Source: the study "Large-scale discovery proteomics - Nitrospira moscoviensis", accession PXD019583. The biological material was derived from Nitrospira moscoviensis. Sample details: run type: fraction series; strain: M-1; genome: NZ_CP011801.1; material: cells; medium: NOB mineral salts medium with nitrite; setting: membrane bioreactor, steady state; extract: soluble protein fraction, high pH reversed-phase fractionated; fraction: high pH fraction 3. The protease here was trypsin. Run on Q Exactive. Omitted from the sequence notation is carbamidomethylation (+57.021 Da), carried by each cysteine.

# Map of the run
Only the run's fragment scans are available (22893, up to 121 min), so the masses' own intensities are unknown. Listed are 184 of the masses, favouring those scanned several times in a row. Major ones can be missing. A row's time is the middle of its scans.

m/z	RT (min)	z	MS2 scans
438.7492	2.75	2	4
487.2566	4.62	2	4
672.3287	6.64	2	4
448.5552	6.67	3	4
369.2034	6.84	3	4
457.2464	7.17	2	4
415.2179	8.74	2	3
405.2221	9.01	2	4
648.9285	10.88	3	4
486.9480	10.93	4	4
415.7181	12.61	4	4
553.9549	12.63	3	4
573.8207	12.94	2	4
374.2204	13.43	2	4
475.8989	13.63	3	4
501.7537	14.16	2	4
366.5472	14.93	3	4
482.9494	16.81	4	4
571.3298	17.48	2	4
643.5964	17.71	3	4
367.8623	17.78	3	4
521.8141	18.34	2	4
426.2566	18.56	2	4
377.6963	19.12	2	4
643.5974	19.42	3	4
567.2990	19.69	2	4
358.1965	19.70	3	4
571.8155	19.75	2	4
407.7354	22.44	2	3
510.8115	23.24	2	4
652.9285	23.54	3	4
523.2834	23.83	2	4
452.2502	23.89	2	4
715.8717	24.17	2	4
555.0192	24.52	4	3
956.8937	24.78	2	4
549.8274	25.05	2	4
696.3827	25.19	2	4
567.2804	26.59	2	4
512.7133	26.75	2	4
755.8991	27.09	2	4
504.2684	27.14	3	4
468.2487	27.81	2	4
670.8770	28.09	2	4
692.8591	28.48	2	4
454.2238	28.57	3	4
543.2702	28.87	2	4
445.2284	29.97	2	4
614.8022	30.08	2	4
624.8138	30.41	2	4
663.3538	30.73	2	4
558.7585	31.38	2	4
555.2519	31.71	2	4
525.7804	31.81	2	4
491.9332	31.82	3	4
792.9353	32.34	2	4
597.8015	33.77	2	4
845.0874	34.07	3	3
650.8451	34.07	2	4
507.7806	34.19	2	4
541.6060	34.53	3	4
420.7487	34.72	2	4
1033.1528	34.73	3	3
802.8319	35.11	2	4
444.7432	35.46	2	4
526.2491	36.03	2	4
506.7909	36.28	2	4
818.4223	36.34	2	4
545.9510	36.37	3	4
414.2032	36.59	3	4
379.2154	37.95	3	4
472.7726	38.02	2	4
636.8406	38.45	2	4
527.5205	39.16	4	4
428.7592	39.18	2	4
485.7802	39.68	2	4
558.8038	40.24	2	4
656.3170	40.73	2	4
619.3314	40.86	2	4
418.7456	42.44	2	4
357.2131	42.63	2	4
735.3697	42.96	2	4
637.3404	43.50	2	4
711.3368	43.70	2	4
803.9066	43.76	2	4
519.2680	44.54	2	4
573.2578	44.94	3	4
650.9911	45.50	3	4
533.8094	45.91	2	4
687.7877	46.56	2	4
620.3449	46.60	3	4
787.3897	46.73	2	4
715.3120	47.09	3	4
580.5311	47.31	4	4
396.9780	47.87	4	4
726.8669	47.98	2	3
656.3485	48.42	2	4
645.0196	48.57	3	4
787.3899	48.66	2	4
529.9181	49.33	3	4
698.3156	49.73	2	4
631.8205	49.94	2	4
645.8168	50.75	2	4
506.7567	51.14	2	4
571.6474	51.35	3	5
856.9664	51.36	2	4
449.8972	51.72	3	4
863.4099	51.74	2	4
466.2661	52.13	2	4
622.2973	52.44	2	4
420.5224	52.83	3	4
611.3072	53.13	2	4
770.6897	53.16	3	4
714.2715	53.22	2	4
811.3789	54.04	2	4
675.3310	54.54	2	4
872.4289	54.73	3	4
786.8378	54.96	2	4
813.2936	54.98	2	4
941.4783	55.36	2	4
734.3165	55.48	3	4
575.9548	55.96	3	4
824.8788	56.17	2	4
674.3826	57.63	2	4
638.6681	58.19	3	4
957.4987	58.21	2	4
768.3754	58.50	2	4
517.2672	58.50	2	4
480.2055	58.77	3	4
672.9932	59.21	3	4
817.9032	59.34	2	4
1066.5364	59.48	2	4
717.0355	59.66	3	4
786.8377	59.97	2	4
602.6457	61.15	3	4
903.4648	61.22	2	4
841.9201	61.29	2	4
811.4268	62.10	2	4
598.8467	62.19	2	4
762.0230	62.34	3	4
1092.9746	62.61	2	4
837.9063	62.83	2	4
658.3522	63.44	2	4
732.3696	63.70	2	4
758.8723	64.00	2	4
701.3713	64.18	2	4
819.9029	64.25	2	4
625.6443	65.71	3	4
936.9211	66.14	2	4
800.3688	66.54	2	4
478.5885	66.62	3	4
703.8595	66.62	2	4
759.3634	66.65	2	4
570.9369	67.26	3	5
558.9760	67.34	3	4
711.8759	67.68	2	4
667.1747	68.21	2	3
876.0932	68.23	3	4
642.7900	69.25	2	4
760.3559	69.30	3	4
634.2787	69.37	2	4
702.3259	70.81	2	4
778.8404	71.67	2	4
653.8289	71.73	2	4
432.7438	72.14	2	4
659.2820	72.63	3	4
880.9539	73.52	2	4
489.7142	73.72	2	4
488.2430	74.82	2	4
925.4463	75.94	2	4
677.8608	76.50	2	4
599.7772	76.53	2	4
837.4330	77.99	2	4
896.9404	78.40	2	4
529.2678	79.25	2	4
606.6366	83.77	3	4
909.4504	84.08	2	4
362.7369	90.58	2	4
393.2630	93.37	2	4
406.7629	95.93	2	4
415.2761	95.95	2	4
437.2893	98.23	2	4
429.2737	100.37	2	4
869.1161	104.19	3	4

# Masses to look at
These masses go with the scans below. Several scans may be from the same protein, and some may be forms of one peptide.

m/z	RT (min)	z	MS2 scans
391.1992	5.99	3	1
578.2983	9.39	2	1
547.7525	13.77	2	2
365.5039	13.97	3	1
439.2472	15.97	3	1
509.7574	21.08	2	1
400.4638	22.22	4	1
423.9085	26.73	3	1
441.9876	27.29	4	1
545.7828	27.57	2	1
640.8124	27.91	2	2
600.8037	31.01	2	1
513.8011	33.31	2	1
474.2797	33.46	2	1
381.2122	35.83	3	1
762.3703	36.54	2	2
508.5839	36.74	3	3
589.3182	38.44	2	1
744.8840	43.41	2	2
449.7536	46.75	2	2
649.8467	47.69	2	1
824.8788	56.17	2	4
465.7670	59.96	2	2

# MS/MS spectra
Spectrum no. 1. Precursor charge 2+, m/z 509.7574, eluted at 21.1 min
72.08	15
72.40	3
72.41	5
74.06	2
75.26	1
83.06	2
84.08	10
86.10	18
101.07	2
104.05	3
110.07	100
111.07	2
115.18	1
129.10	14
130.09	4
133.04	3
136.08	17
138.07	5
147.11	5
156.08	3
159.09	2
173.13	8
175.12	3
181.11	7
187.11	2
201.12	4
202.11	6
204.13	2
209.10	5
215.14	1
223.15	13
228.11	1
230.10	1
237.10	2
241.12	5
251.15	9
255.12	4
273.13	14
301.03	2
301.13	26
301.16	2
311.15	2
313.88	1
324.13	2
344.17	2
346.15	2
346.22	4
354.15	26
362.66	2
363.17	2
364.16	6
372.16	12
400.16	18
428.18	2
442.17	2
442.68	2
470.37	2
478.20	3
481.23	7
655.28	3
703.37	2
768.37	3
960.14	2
Interpretation: HLLGAYCGK
Confidence: almost certain, 99%
Protein: Putative 4'-phosphopantetheinyl transferase HetI (NITMOv2_2460, A0A0K2GD50)
Annotation: {"110.07": "immonium H", "86.10": "immonium L/I", "136.08": "immonium Y", "129.10": "y1-18", "223.15": "a2", "84.08": "immonium K-17", "251.15": "b2", "364.16": "y3", "147.11": "y1", "130.09": "y1-17", "346.22": "b3-18", "655.28": "y6", "768.37": "y7", "133.04": "immonium C(cam)", "204.13": "y2", "346.15": "y3-18", "187.11": "y2-17"}

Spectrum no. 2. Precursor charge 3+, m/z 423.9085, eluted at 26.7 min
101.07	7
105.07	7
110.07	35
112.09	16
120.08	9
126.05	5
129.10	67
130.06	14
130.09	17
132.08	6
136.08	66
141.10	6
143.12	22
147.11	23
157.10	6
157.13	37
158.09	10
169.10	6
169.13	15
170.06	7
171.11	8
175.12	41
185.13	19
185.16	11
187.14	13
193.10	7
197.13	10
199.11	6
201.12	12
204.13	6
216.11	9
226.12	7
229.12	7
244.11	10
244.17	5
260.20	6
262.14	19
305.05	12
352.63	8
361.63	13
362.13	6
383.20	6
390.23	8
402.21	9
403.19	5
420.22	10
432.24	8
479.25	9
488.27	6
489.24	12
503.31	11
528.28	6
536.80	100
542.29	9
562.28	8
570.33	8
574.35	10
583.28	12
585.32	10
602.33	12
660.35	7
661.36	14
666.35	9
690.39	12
Interpretation: KGYAYLALKDK
Confidence: almost certain, 99%
Protein: Putative Tol-Pal system protein YbgF (Modular protein) (NITMOv2_3694, A0A0K2GGL8)
Annotation: {"129.10": "y1-18", "136.08": "immonium Y", "147.11": "y1", "262.14": "y2", "130.09": "y1-17", "583.28": "b5", "503.31": "y4", "574.35": "y5", "420.22": "b4", "402.21": "b4-18", "390.23": "y3", "432.24": "b8-17^2", "169.10": "b2-17", "403.19": "b4-17"}

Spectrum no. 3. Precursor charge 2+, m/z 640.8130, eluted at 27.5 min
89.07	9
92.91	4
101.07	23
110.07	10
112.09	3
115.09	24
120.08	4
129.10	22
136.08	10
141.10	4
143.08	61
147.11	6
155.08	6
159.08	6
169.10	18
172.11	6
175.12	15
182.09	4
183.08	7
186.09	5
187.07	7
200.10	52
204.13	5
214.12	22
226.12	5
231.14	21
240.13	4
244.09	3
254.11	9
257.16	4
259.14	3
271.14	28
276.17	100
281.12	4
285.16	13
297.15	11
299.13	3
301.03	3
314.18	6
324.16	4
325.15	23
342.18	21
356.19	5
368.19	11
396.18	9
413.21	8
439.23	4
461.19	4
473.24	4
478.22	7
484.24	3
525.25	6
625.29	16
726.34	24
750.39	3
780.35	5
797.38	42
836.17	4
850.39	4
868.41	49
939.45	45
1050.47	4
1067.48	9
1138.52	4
Interpretation: AAAQAAATFSDTR
Confidence: almost certain, 99%
Protein: SnoaL-like domain-containing protein (NITMOv2_4337, A0A0K2GIC2)
Annotation: {"276.17": "y2", "143.08": "b2", "200.10": "int AQ", "868.41": "y8", "939.45": "y9", "797.38": "y7", "271.14": "int AAQ", "115.09": "a2", "726.34": "y6", "325.15": "b4-17", "101.07": "immonium Q", "214.12": "b3", "342.18": "b4", "625.29": "y5", "175.12": "y1", "396.18": "b5-17", "413.21": "b5", "478.22": "y4", "525.25": "y10-18^2", "172.11": "int AQ-28", "314.18": "a4", "780.35": "y7-17", "120.08": "immonium F", "461.19": "y4-17", "324.16": "b4-18", "112.09": "immonium R-17", "259.14": "y2-17"}

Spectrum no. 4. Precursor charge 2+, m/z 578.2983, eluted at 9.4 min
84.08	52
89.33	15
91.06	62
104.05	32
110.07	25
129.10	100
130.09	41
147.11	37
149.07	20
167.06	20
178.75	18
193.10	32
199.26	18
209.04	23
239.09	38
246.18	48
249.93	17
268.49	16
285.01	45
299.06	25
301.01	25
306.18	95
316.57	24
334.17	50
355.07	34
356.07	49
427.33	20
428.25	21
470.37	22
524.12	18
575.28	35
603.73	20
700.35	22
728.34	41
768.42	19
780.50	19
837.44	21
Interpretation: MQQRPSPPSK
Confidence: about even, 60%
Could also be: something unlisted [about even, 40%]
Protein: Putative Tol-Pal system protein YbgF (Modular protein) (NITMOv2_3694, A0A0K2GGL8), if the peptide is right
Annotation: {"129.10": "y1-18", "84.08": "immonium K-17", "130.09": "y1-17", "728.34": "b6", "147.11": "y1", "104.05": "immonium M", "700.35": "a6", "428.25": "y4"}

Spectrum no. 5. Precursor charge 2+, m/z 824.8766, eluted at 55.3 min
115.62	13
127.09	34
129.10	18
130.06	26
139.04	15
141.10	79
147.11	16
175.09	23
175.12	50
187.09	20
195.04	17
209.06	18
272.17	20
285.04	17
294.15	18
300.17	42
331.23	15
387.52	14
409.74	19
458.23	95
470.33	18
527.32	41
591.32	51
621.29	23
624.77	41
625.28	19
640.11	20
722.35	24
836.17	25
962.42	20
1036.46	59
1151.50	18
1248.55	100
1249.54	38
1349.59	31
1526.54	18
Interpretation: LWTPDGEQTYPADR
Confidence: almost certain, 99%
Protein: DUF5666 domain-containing protein (NITMOv2_4586, A0A0K2GJD1)
Annotation: {"1248.55": "y11", "458.23": "y4", "1036.46": "y9", "175.12": "y1", "300.17": "b2", "624.77": "y11^2", "1349.59": "y12", "722.35": "y6", "621.29": "y5", "272.17": "a2", "962.42": "y8-17", "1151.50": "y10"}

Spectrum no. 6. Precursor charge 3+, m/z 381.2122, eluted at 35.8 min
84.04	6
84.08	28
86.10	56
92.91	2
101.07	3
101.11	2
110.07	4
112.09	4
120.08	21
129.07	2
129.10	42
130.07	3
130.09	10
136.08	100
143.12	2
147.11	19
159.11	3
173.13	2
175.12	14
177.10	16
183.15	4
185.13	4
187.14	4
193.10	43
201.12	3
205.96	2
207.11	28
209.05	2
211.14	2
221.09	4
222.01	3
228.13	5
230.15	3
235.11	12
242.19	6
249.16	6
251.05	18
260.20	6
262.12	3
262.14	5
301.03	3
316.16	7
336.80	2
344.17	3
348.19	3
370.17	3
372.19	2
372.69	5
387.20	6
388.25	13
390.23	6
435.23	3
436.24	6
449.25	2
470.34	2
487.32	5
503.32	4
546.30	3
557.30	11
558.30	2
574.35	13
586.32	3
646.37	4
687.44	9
Against scan 2, the neutral mass is about 128.09 Da lighter. Shared peaks include that scan's y1, y2, y3, y4 and y5.
Interpretation: GYAYLALKDK
Confidence: almost certain, 99%
Protein: Putative Tol-Pal system protein YbgF (Modular protein) (NITMOv2_3694, A0A0K2GGL8)
Annotation: {"136.08": "immonium Y", "86.10": "immonium L/I", "193.10": "a2", "129.10": "y1-18", "84.08": "immonium K-17", "207.11": "int YA-28", "147.11": "y1", "574.35": "y5", "235.11": "int YA", "130.09": "y1-17", "687.44": "y6", "242.19": "int LK", "390.23": "y3", "262.14": "y2", "503.32": "y4", "185.13": "int LA", "221.09": "b2", "348.19": "int AYL", "101.11": "immonium K"}

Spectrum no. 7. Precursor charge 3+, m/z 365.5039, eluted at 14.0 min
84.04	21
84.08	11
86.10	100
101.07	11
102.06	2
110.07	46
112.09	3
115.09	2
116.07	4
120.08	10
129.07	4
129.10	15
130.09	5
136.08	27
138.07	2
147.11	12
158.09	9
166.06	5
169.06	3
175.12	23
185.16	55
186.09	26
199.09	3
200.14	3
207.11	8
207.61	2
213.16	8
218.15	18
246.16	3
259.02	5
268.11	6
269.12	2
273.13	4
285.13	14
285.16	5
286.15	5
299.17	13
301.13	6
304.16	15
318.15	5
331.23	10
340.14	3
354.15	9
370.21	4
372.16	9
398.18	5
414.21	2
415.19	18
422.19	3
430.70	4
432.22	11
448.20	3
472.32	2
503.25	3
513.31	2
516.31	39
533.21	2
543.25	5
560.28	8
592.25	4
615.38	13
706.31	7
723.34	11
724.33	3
Interpretation: SFHYGAQER
Confidence: almost certain, 99%
Protein: DUF5666 domain-containing protein (NITMOv2_4586, A0A0K2GJD1)
Annotation: {"110.07": "immonium H", "136.08": "immonium Y", "175.12": "y1", "84.04": "immonium E-18", "415.19": "y3-17", "304.16": "y2", "432.22": "y3", "723.34": "y6", "101.07": "immonium Q", "120.08": "immonium F", "158.09": "y1-17", "372.16": "b3", "354.15": "b3-18", "560.28": "y5", "207.11": "a2", "706.31": "y6-17", "543.25": "y5-17", "430.70": "y7^2", "592.25": "b5", "112.09": "immonium R-17", "503.25": "y4", "422.19": "y7-17^2", "448.20": "int FHY", "102.06": "immonium E", "414.21": "y3-18", "207.61": "y3-18^2"}

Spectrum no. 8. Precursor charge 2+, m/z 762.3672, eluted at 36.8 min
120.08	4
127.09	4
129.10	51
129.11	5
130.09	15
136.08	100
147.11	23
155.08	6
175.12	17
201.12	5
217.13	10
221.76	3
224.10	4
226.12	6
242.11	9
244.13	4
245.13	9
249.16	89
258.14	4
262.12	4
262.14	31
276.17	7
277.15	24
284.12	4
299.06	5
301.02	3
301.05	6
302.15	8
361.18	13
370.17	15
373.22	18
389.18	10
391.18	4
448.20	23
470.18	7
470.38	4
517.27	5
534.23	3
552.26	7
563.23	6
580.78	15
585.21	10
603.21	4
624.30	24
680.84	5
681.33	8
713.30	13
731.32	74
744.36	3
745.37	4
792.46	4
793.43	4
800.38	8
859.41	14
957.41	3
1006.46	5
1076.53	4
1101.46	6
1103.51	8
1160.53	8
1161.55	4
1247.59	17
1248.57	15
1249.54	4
Interpretation: YLSGPFKPADGEDK
Confidence: almost certain, 99%
Protein: DUF5666 domain-containing protein (NITMOv2_4586, A0A0K2GJD1)
Annotation: {"136.08": "immonium Y", "249.16": "a2", "731.32": "y7", "129.10": "y1-18", "262.14": "y2", "624.30": "y12^2", "277.15": "b2", "147.11": "y1", "448.20": "y4", "373.22": "int PFK", "1247.59": "y12", "580.78": "y11^2", "130.09": "y1-17", "859.41": "y8", "713.30": "y7-18", "389.18": "int SGPF", "585.21": "int PADGED", "217.13": "int PF-28", "242.11": "int SGP", "245.13": "int PF", "302.15": "int GPF", "1103.51": "y10", "681.33": "y13^2+i", "552.26": "y10^2", "470.18": "int PADGE", "276.17": "int FK", "563.23": "y5", "155.08": "int GP", "680.84": "y13^2", "1006.46": "y9", "201.12": "int LS", "127.09": "int GP-28", "120.08": "immonium F", "244.13": "y2-18", "1076.53": "b10", "793.43": "b7", "284.12": "int PAD", "391.18": "y3", "258.14": "int LSG", "224.10": "int SGP-18"}

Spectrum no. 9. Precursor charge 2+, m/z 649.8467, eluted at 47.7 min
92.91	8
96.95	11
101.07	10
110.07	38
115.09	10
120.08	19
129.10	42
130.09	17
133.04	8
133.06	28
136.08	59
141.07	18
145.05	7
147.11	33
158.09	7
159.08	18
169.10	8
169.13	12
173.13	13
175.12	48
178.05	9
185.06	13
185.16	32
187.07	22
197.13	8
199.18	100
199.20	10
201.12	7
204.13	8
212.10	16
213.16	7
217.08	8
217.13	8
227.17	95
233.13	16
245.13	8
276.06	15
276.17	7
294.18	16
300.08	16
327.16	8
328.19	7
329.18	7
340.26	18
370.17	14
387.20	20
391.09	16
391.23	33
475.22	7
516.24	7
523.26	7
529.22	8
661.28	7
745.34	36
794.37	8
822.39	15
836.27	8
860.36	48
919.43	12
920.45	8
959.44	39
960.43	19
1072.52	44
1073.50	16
Interpretation: LILVDTQEPDR
Confidence: almost certain, 99%
Protein: CBS domain-containing protein (NITMOv2_1028, A0A0K2G9D0)
Annotation: {"199.18": "a2", "227.17": "b2", "175.12": "y1", "860.36": "y7", "1072.52": "y9", "959.44": "y8", "745.34": "y6", "387.20": "y3", "340.26": "b3", "370.17": "y3-17", "101.07": "immonium Q", "328.19": "int LVD", "516.24": "y4", "158.09": "y1-17"}

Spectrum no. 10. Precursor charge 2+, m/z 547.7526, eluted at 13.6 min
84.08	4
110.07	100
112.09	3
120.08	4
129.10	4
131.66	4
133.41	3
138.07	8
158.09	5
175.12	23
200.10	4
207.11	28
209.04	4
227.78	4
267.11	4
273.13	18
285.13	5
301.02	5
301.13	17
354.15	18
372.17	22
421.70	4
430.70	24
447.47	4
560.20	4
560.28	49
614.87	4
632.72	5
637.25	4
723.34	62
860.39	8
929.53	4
Same neutral mass as scan 7, at another charge and at about the same time. Recurring here: scan 7's b3, y1, y5, y6 and y7^2.
Interpretation: SFHYGAQER
Confidence: almost certain, 99%
Protein: DUF5666 domain-containing protein (NITMOv2_4586, A0A0K2GJD1)
Annotation: {"110.07": "immonium H", "723.34": "y6", "560.28": "y5", "207.11": "a2", "430.70": "y7^2", "175.12": "y1", "372.17": "b3", "273.13": "int HY-28", "354.15": "b3-18", "301.13": "int HY", "158.09": "y1-17", "285.13": "int FH", "120.08": "immonium F", "200.10": "int AQ", "421.70": "y7-18^2", "112.09": "immonium R-17"}

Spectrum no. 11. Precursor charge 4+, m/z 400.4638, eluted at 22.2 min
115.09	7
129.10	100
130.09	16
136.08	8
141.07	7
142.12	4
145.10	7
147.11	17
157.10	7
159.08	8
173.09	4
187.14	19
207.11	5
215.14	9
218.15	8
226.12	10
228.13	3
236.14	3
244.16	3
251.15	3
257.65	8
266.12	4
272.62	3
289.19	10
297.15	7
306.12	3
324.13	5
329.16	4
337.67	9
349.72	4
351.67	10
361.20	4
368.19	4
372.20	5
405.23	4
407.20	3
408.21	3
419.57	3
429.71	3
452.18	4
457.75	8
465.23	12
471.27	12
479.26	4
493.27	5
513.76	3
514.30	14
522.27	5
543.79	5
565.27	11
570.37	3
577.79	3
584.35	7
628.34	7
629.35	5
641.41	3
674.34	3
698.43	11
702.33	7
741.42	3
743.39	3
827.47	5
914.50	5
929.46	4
Interpretation: QELEELKSQEIPR
Confidence: about even, 40%
Could also be: something unlisted [about even, 60%]
Protein: Putative Tol-Pal system protein YbgF (Modular protein) (NITMOv2_3694, A0A0K2GGL8), if the peptide is right
Annotation: {"514.30": "y4", "257.65": "y4^2"}
Apparently also in the isolation window: ITASEGAGRLPK, 3+, precursor 400.56. Ions: y1 147.11, b2 215.14, y2 244.16, y5 570.37, y6 641.41, y7 698.43, y8 827.47, y9 914.50

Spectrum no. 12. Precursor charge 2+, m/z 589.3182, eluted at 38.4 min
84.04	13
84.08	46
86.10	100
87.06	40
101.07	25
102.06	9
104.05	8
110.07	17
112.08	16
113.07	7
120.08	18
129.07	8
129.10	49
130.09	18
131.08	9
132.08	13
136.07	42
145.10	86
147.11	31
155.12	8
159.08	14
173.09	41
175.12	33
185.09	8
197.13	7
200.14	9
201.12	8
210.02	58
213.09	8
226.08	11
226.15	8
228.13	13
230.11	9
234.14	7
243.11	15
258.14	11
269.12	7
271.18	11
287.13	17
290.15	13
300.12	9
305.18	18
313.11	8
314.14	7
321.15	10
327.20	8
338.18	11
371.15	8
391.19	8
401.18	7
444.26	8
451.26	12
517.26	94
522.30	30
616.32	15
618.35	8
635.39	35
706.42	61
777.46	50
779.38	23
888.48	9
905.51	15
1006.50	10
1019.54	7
Interpretation: ASNQAALALYR
Confidence: almost certain, 99%
Protein: Ribosomal-protein-alanine N-acetyltransferase (rimI, A0A0K2GAC1)
Annotation: {"86.10": "immonium L/I", "706.42": "y6", "777.46": "y7", "136.07": "immonium Y", "87.06": "immonium N", "635.39": "y5", "175.12": "y1", "522.30": "y4", "101.07": "immonium Q", "905.51": "y8", "159.08": "b2", "84.04": "immonium Q-17", "451.26": "y3", "338.18": "y2", "321.15": "y2-17", "131.08": "a2", "618.35": "y5-17", "327.20": "int AALA", "314.14": "int NQA", "401.18": "b4"}
Apparently also in the isolation window: TAGGIYVPDSAK, 2+, precursor 589.80. Ions: y1 147.11, b2 173.09, b3 230.11, b4 287.13, y3 305.18, y5 517.26

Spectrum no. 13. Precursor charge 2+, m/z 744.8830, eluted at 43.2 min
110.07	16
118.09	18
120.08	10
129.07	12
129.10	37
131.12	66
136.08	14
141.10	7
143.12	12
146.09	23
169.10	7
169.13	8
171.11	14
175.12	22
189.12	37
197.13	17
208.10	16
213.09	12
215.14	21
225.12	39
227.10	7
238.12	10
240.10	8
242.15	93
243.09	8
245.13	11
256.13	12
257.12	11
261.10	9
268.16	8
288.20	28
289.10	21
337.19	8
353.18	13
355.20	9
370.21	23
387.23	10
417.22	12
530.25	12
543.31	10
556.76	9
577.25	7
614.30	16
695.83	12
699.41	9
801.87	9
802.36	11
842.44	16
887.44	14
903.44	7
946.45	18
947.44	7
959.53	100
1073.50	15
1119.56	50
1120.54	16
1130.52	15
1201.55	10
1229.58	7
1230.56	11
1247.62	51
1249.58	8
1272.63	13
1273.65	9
Interpretation: LQQCPYRPASVAV
Confidence: almost certain, 99%
Protein: NADH-quinone oxidoreductase, subunit F (nuoF, A0A0K2GHL7)
Annotation: {"959.53": "y9", "242.15": "b2", "1247.62": "y11", "1119.56": "y10", "225.12": "b2-17", "189.12": "y2", "370.21": "b3", "289.10": "int QC", "946.45": "b7", "118.09": "y1", "136.08": "immonium Y", "171.11": "y2-18", "353.18": "b3-17", "256.13": "int PAS", "417.22": "int PYR", "257.12": "int QQ", "543.31": "y6", "238.12": "int PAS-18", "355.20": "int PASV", "699.41": "y7", "261.10": "int QC-28", "141.10": "int PA-28", "577.25": "int CPYR", "169.10": "int PA"}

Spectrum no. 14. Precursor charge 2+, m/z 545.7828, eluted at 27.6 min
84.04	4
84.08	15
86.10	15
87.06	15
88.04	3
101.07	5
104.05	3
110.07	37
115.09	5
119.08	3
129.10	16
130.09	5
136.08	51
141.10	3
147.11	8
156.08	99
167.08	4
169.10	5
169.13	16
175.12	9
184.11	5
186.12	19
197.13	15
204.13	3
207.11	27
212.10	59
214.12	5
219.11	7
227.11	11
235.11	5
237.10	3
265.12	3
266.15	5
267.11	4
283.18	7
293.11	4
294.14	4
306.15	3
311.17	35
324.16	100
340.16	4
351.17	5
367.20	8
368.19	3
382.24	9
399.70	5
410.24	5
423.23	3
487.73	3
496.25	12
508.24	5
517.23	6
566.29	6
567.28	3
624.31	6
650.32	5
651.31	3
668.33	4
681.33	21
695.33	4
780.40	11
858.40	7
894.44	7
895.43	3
Interpretation: VPNVGGGSVPAH
Confidence: almost certain, 99%
Protein: Ribosomal-protein-alanine N-acetyltransferase (rimI, A0A0K2GAC1)
Annotation: {"324.16": "y3", "156.08": "y1", "212.10": "int PN", "110.07": "immonium H", "311.17": "b3", "681.33": "y8", "186.12": "int NV-28", "169.13": "a2", "197.13": "b2", "87.06": "immonium N", "496.25": "y11^2", "780.40": "y9", "227.11": "y2", "382.24": "a4", "283.18": "a3", "894.44": "y10", "624.31": "y7", "184.11": "int PN-28", "214.12": "int NV", "650.32": "b8-18", "169.10": "int PA", "410.24": "b4", "668.33": "b8", "294.14": "b3-17", "423.23": "y4", "487.73": "y11-17^2", "306.15": "y3-18", "368.19": "int PNVG", "651.31": "b8-17", "141.10": "int PA-28", "567.28": "y6"}

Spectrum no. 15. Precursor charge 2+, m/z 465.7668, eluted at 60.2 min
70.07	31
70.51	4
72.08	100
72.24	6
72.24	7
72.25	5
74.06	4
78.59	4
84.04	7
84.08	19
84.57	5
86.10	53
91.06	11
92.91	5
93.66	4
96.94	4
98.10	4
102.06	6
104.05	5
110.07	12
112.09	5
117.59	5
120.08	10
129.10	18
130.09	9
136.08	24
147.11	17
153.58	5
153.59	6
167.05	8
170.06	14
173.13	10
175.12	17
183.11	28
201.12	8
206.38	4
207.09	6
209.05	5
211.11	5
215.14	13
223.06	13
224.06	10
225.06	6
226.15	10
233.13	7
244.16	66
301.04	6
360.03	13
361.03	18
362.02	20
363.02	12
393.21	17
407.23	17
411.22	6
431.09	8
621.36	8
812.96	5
Interpretation: (pyro)-QVVTLYPK
Confidence: almost certain, 99%
Protein: Putative Tol-Pal system protein YbgF (Modular protein) (NITMOv2_3694, A0A0K2GGL8)
Annotation: {"72.08": "immonium V", "244.16": "y2", "86.10": "immonium L/I", "70.07": "immonium P", "183.11": "a2", "136.08": "immonium Y", "84.08": "immonium K-17", "129.10": "y1-18", "407.23": "y3", "147.11": "y1", "393.21": "b4-18", "215.14": "int TL", "173.13": "int VT-28", "226.15": "y2-18", "130.09": "y1-17", "201.12": "int VT", "621.36": "y5", "84.04": "a1", "411.22": "b4", "211.11": "b2", "74.06": "immonium T"}

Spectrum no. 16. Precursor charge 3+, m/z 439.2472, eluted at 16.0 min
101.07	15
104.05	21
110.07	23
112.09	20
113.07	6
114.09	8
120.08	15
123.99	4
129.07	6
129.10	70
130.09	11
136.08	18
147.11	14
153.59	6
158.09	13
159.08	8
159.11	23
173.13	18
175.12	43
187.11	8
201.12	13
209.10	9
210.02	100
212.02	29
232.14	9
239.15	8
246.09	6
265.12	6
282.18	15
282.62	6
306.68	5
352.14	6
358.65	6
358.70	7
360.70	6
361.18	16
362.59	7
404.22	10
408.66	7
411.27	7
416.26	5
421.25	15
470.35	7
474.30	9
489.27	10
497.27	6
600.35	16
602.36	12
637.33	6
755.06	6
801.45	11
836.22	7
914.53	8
Interpretation: ASDKLAQLKEGR
Confidence: almost certain, 99%
Protein: Putative Tol-Pal system protein YbgF (Modular protein) (NITMOv2_3694, A0A0K2GGL8)
Annotation: {"175.12": "y1", "112.09": "immonium R-17", "361.18": "y3", "101.07": "immonium Q", "158.09": "y1-17", "602.36": "y5", "801.45": "y7", "489.27": "y4", "232.14": "y2", "914.53": "y8", "159.08": "b2", "497.27": "b5-18"}

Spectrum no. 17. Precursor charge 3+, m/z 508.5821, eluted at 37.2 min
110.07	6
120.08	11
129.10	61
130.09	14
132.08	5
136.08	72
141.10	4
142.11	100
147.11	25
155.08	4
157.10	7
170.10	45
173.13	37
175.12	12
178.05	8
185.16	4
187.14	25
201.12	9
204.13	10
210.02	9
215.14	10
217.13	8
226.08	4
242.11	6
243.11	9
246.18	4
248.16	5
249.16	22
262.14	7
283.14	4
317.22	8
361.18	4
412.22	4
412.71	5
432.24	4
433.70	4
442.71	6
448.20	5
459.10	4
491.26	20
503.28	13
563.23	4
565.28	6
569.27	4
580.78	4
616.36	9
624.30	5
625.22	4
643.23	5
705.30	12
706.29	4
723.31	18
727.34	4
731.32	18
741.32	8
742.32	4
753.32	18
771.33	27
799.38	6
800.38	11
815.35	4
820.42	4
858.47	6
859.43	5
The same neutral mass as scan 8, in a different charge state and at about the same time. The peaks in common include that scan's y1, y2, y4, y5, y7, y11^2 and y12^2.
Interpretation: YLSGPFKPADGEDK
Confidence: almost certain, 99%
Protein: DUF5666 domain-containing protein (NITMOv2_4586, A0A0K2GJD1)
Annotation: {"136.08": "immonium Y", "129.10": "y1-18", "147.11": "y1", "249.16": "a2", "731.32": "y7", "130.09": "y1-17", "120.08": "immonium F", "262.14": "y2", "242.11": "int SGP", "448.20": "y4", "624.30": "y12^2", "563.23": "y5", "580.78": "y11^2", "412.22": "int KPAD"}

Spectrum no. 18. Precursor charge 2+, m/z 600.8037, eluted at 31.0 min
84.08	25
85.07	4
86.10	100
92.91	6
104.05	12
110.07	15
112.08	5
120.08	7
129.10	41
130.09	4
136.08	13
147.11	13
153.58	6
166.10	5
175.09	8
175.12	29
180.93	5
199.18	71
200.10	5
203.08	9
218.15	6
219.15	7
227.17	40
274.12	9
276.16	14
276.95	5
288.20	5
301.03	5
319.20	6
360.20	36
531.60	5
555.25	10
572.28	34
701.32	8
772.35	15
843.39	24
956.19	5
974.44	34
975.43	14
Interpretation: IIMAAEPDGQR
Confidence: almost certain, 99%
Protein: Putative 4'-phosphopantetheinyl transferase HetI (NITMOv2_2460, A0A0K2GD50)
Annotation: {"86.10": "immonium L/I", "199.18": "a2", "227.17": "b2", "360.20": "y3", "572.28": "y5", "974.44": "y9", "175.12": "y1", "843.39": "y8", "772.35": "y7", "104.05": "immonium M", "555.25": "y5-17", "274.12": "int MAA", "203.08": "int MA", "175.09": "int MA-28", "701.32": "y6"}

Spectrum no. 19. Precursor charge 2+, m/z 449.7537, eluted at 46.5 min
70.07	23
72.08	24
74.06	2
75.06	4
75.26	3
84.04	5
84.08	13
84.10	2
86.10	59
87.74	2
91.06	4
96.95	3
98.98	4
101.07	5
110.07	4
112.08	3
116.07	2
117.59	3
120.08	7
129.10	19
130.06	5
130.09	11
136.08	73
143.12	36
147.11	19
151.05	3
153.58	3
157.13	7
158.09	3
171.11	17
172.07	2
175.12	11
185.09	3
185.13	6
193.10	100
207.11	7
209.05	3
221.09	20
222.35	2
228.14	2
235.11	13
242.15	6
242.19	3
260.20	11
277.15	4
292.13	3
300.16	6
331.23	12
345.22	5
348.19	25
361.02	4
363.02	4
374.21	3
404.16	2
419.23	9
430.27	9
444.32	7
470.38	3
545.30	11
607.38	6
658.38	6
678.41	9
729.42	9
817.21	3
Against scan 6, the neutral mass is about 243.12 Da lighter. Shared peaks include that scan's b2 and y1. Moved by the same mass: that scan's y4 to 260.20 (y2 here), y5 to 331.23 (y3 here), y6 to 444.32 (y4 here).
Interpretation: GYAYLALK
Confidence: almost certain, 99%
Protein: Putative Tol-Pal system protein YbgF (Modular protein) (NITMOv2_3694, A0A0K2GGL8)
Annotation: {"193.10": "a2", "136.08": "immonium Y", "86.10": "immonium L/I", "348.19": "int AYL", "221.09": "b2", "147.11": "y1", "129.10": "y1-18", "84.08": "immonium K-17", "235.11": "int YA", "331.23": "y3", "130.09": "y1-17", "260.20": "y2", "678.41": "y6", "419.23": "int AYLA", "207.11": "int YA-28", "444.32": "y4", "157.13": "int LA-28", "185.13": "int LA", "607.38": "y5", "277.15": "int YL", "292.13": "b3", "242.19": "y2-18"}
Apparently also in the isolation window: GIALDLAAR, 2+, precursor 450.27. Ions: b2 171.11, y1 175.12, b3 242.15, y4 430.27, y5 545.30, y6 658.38, y7 729.42

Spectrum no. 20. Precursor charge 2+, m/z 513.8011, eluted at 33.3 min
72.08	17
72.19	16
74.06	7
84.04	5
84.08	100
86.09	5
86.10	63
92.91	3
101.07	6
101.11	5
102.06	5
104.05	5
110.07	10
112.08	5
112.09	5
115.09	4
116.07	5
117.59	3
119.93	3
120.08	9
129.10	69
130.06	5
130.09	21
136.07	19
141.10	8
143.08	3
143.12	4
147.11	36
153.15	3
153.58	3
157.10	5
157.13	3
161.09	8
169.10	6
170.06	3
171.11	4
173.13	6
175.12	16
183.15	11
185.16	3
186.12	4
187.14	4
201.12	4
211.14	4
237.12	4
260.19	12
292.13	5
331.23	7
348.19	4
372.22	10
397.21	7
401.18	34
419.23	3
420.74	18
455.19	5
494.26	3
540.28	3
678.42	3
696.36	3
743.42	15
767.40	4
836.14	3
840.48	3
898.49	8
Against scan 19, this peptide measures about 128.09 Da heavier. Recurring here: that scan's y1, y2, y3 and y6.
Interpretation: KGYAYLALK
Confidence: almost certain, 99%
Protein: Putative Tol-Pal system protein YbgF (Modular protein) (NITMOv2_3694, A0A0K2GGL8)
Annotation: {"84.08": "immonium K-17", "129.10": "y1-18", "86.10": "immonium L/I", "147.11": "y1", "130.09": "y1-17", "136.07": "immonium Y", "260.19": "y2", "898.49": "y8", "331.23": "y3", "169.10": "b2-17", "292.13": "int GYA", "101.11": "a1", "455.19": "int GYAY", "767.40": "b7", "348.19": "int AYL", "186.12": "b2", "696.36": "b6", "419.23": "int AYLA", "678.42": "y6"}

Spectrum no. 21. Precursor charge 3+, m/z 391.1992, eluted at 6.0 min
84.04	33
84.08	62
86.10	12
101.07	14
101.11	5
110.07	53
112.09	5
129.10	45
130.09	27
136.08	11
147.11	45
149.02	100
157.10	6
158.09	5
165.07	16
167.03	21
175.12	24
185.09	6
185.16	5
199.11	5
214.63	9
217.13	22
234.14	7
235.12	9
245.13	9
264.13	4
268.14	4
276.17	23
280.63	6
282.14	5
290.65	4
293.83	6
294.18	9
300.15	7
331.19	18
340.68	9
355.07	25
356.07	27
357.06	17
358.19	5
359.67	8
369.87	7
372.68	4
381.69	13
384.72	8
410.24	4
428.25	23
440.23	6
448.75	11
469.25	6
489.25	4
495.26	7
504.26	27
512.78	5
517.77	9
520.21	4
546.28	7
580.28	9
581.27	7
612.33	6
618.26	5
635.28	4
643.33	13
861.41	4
Interpretation: M(ox)QQRPSPPSK
Confidence: almost certain, 99%
Protein: Putative Tol-Pal system protein YbgF (Modular protein) (NITMOv2_3694, A0A0K2GGL8)
Annotation: {"84.08": "immonium K-17", "147.11": "y1", "129.10": "y1-18", "84.04": "immonium Q-17", "130.09": "y1-17", "504.26": "y9-17^2", "428.25": "y4", "331.19": "y3", "101.07": "immonium Q", "448.75": "y8^2", "214.63": "y4^2", "384.72": "y7^2", "234.14": "y2", "369.87": "prec-64^3", "157.10": "y3-18^2", "440.23": "y8-17^2", "469.25": "int QRPS", "612.33": "y6", "280.63": "b4^2", "101.11": "immonium K", "112.09": "immonium R-17", "512.78": "y9^2", "282.14": "int PSP", "410.24": "y4-18", "264.13": "int PSP-18", "372.68": "b6^2"}

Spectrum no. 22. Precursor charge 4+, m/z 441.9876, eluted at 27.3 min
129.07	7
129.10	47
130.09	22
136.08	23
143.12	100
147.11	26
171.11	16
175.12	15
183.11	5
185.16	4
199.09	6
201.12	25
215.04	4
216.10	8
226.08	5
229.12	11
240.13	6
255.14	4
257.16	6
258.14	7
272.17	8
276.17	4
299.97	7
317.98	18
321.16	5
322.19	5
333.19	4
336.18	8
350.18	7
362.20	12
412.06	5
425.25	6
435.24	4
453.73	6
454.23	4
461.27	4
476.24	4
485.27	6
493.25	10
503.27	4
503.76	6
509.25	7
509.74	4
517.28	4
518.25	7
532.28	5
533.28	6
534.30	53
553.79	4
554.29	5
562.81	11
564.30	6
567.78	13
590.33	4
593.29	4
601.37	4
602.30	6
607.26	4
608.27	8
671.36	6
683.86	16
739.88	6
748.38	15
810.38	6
Interpretation: GLVENQHRLEQVSQK
Confidence: almost certain, 99%
Protein: Putative Tol-Pal system protein YbgF (Modular protein) (NITMOv2_3694, A0A0K2GGL8)
Annotation: {"143.12": "a2", "129.10": "y1-18", "147.11": "y1", "130.09": "y1-17", "683.86": "y11^2", "171.11": "b2", "748.38": "y12^2", "362.20": "y3", "562.81": "y9^2", "258.14": "y2-17", "257.16": "y2-18", "485.27": "y8-18^2", "532.28": "y13^3", "554.29": "y9-17^2", "461.27": "y4"}

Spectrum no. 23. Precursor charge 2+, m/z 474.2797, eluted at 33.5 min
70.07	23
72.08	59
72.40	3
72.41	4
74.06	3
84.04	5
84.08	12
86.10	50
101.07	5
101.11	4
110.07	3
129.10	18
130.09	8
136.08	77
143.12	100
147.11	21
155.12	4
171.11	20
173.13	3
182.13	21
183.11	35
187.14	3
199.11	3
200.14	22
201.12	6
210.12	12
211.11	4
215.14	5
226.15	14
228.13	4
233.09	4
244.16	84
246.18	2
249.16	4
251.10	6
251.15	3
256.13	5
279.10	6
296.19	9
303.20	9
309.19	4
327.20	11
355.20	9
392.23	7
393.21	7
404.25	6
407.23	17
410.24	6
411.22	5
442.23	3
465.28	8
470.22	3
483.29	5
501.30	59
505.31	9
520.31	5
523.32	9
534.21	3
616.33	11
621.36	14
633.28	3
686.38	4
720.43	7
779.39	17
Compared with scan 15, the neutral mass is about 17.03 Da heavier. The peaks in common include scan 15's y1, y2, y3 and y5. Moved by the same mass: scan 15's b2 to 228.13.
Interpretation: QVVTLYPK
Confidence: almost certain, 99%
Protein: Putative Tol-Pal system protein YbgF (Modular protein) (NITMOv2_3694, A0A0K2GGL8)
Annotation: {"244.16": "y2", "136.08": "immonium Y", "72.08": "immonium V", "86.10": "immonium L/I", "183.11": "int VT-18", "70.07": "immonium P", "200.14": "a2", "147.11": "y1", "129.10": "y1-18", "407.23": "y3", "226.15": "y2-18", "621.36": "y5", "84.08": "immonium K-17", "210.12": "b2-18", "327.20": "b3", "523.32": "b5-18", "465.28": "prec-18^2", "130.09": "y1-17", "720.43": "y6", "410.24": "b4-18", "201.12": "int VT", "215.14": "int TL", "84.04": "immonium Q-17", "520.31": "y4", "101.07": "a1", "411.22": "b4-17", "686.38": "b6-18", "228.13": "b2", "309.19": "b3-18", "101.11": "immonium K", "211.11": "b2-17", "173.13": "int VT-28", "187.14": "int TL-28", "74.06": "immonium T"}
Apparently also in the isolation window: GLYDPTGVK, 2+, precursor 475.25. Ions: b2 171.11, y2 246.18, y3 303.20, y4 404.25, y5 501.30, y6 616.33, y7 779.39

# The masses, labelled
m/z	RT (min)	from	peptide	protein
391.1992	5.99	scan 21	M(ox)QQRPSPPSK	Putative Tol-Pal system protein YbgF (Modular protein) (A0A0K2GGL8)
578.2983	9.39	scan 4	MQQRPSPPSK (uncertain)	Putative Tol-Pal system protein YbgF (Modular protein) (A0A0K2GGL8), if the peptide is right
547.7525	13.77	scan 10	SFHYGAQER	DUF5666 domain-containing protein (A0A0K2GJD1)
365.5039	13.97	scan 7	SFHYGAQER	DUF5666 domain-containing protein (A0A0K2GJD1)
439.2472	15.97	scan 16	ASDKLAQLKEGR	Putative Tol-Pal system protein YbgF (Modular protein) (A0A0K2GGL8)
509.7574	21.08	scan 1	HLLGAYCGK	Putative 4'-phosphopantetheinyl transferase HetI (A0A0K2GD50)
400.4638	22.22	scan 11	QELEELKSQEIPR (only a guess)	Putative Tol-Pal system protein YbgF (Modular protein) (A0A0K2GGL8), if the peptide is right
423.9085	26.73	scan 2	KGYAYLALKDK	Putative Tol-Pal system protein YbgF (Modular protein) (A0A0K2GGL8)
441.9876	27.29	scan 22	GLVENQHRLEQVSQK	Putative Tol-Pal system protein YbgF (Modular protein) (A0A0K2GGL8)
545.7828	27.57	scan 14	VPNVGGGSVPAH	rimI
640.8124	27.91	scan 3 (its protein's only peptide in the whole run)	AAAQAAATFSDTR	SnoaL-like domain-containing protein (A0A0K2GIC2) (rests on one peptide)
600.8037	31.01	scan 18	IIMAAEPDGQR	Putative 4'-phosphopantetheinyl transferase HetI (A0A0K2GD50)
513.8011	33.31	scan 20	KGYAYLALK	Putative Tol-Pal system protein YbgF (Modular protein) (A0A0K2GGL8)
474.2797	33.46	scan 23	QVVTLYPK	Putative Tol-Pal system protein YbgF (Modular protein) (A0A0K2GGL8)
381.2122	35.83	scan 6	GYAYLALKDK	Putative Tol-Pal system protein YbgF (Modular protein) (A0A0K2GGL8)
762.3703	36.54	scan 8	YLSGPFKPADGEDK	DUF5666 domain-containing protein (A0A0K2GJD1)
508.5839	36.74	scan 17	YLSGPFKPADGEDK	DUF5666 domain-containing protein (A0A0K2GJD1)
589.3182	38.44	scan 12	ASNQAALALYR	rimI
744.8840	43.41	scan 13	LQQCPYRPASVAV	nuoF
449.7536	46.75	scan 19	GYAYLALK	Putative Tol-Pal system protein YbgF (Modular protein) (A0A0K2GGL8)
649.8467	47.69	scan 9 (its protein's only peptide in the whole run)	LILVDTQEPDR	CBS domain-containing protein (A0A0K2G9D0) (rests on one peptide)
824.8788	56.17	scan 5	LWTPDGEQTYPADR	DUF5666 domain-containing protein (A0A0K2GJD1)
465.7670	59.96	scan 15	(pyro)-QVVTLYPK	Putative Tol-Pal system protein YbgF (Modular protein) (A0A0K2GGL8)

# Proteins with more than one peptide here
- Scans 1 and 18: 2 peptides of Putative 4'-phosphopantetheinyl transferase HetI (NITMOv2_2460, A0A0K2GD50). These scans cover residues 85-93 and 169-179 of its 262 residues.
- Scans 2, 6, 15, 16, 19, 20, 21, 22 and 23: 8 peptides of Putative Tol-Pal system protein YbgF (Modular protein) (NITMOv2_3694, A0A0K2GGL8). These scans cover residues 193-207, 336-345, 485-495, 504-511 and 518-529 of its 529 residues. Scans 4 and 11 may belong here too.
- Scans 5, 7, 8, 10 and 17: 3 peptides of DUF5666 domain-containing protein (NITMOv2_4586, A0A0K2GJD1). These scans cover residues 123-136, 148-156 and 283-296 of its 327 residues.
- Scans 12 and 14: 2 peptides of Ribosomal-protein-alanine N-acetyltransferase (rimI, A0A0K2GAC1). These scans cover residues 117-127 and 167-178 of its 178 residues.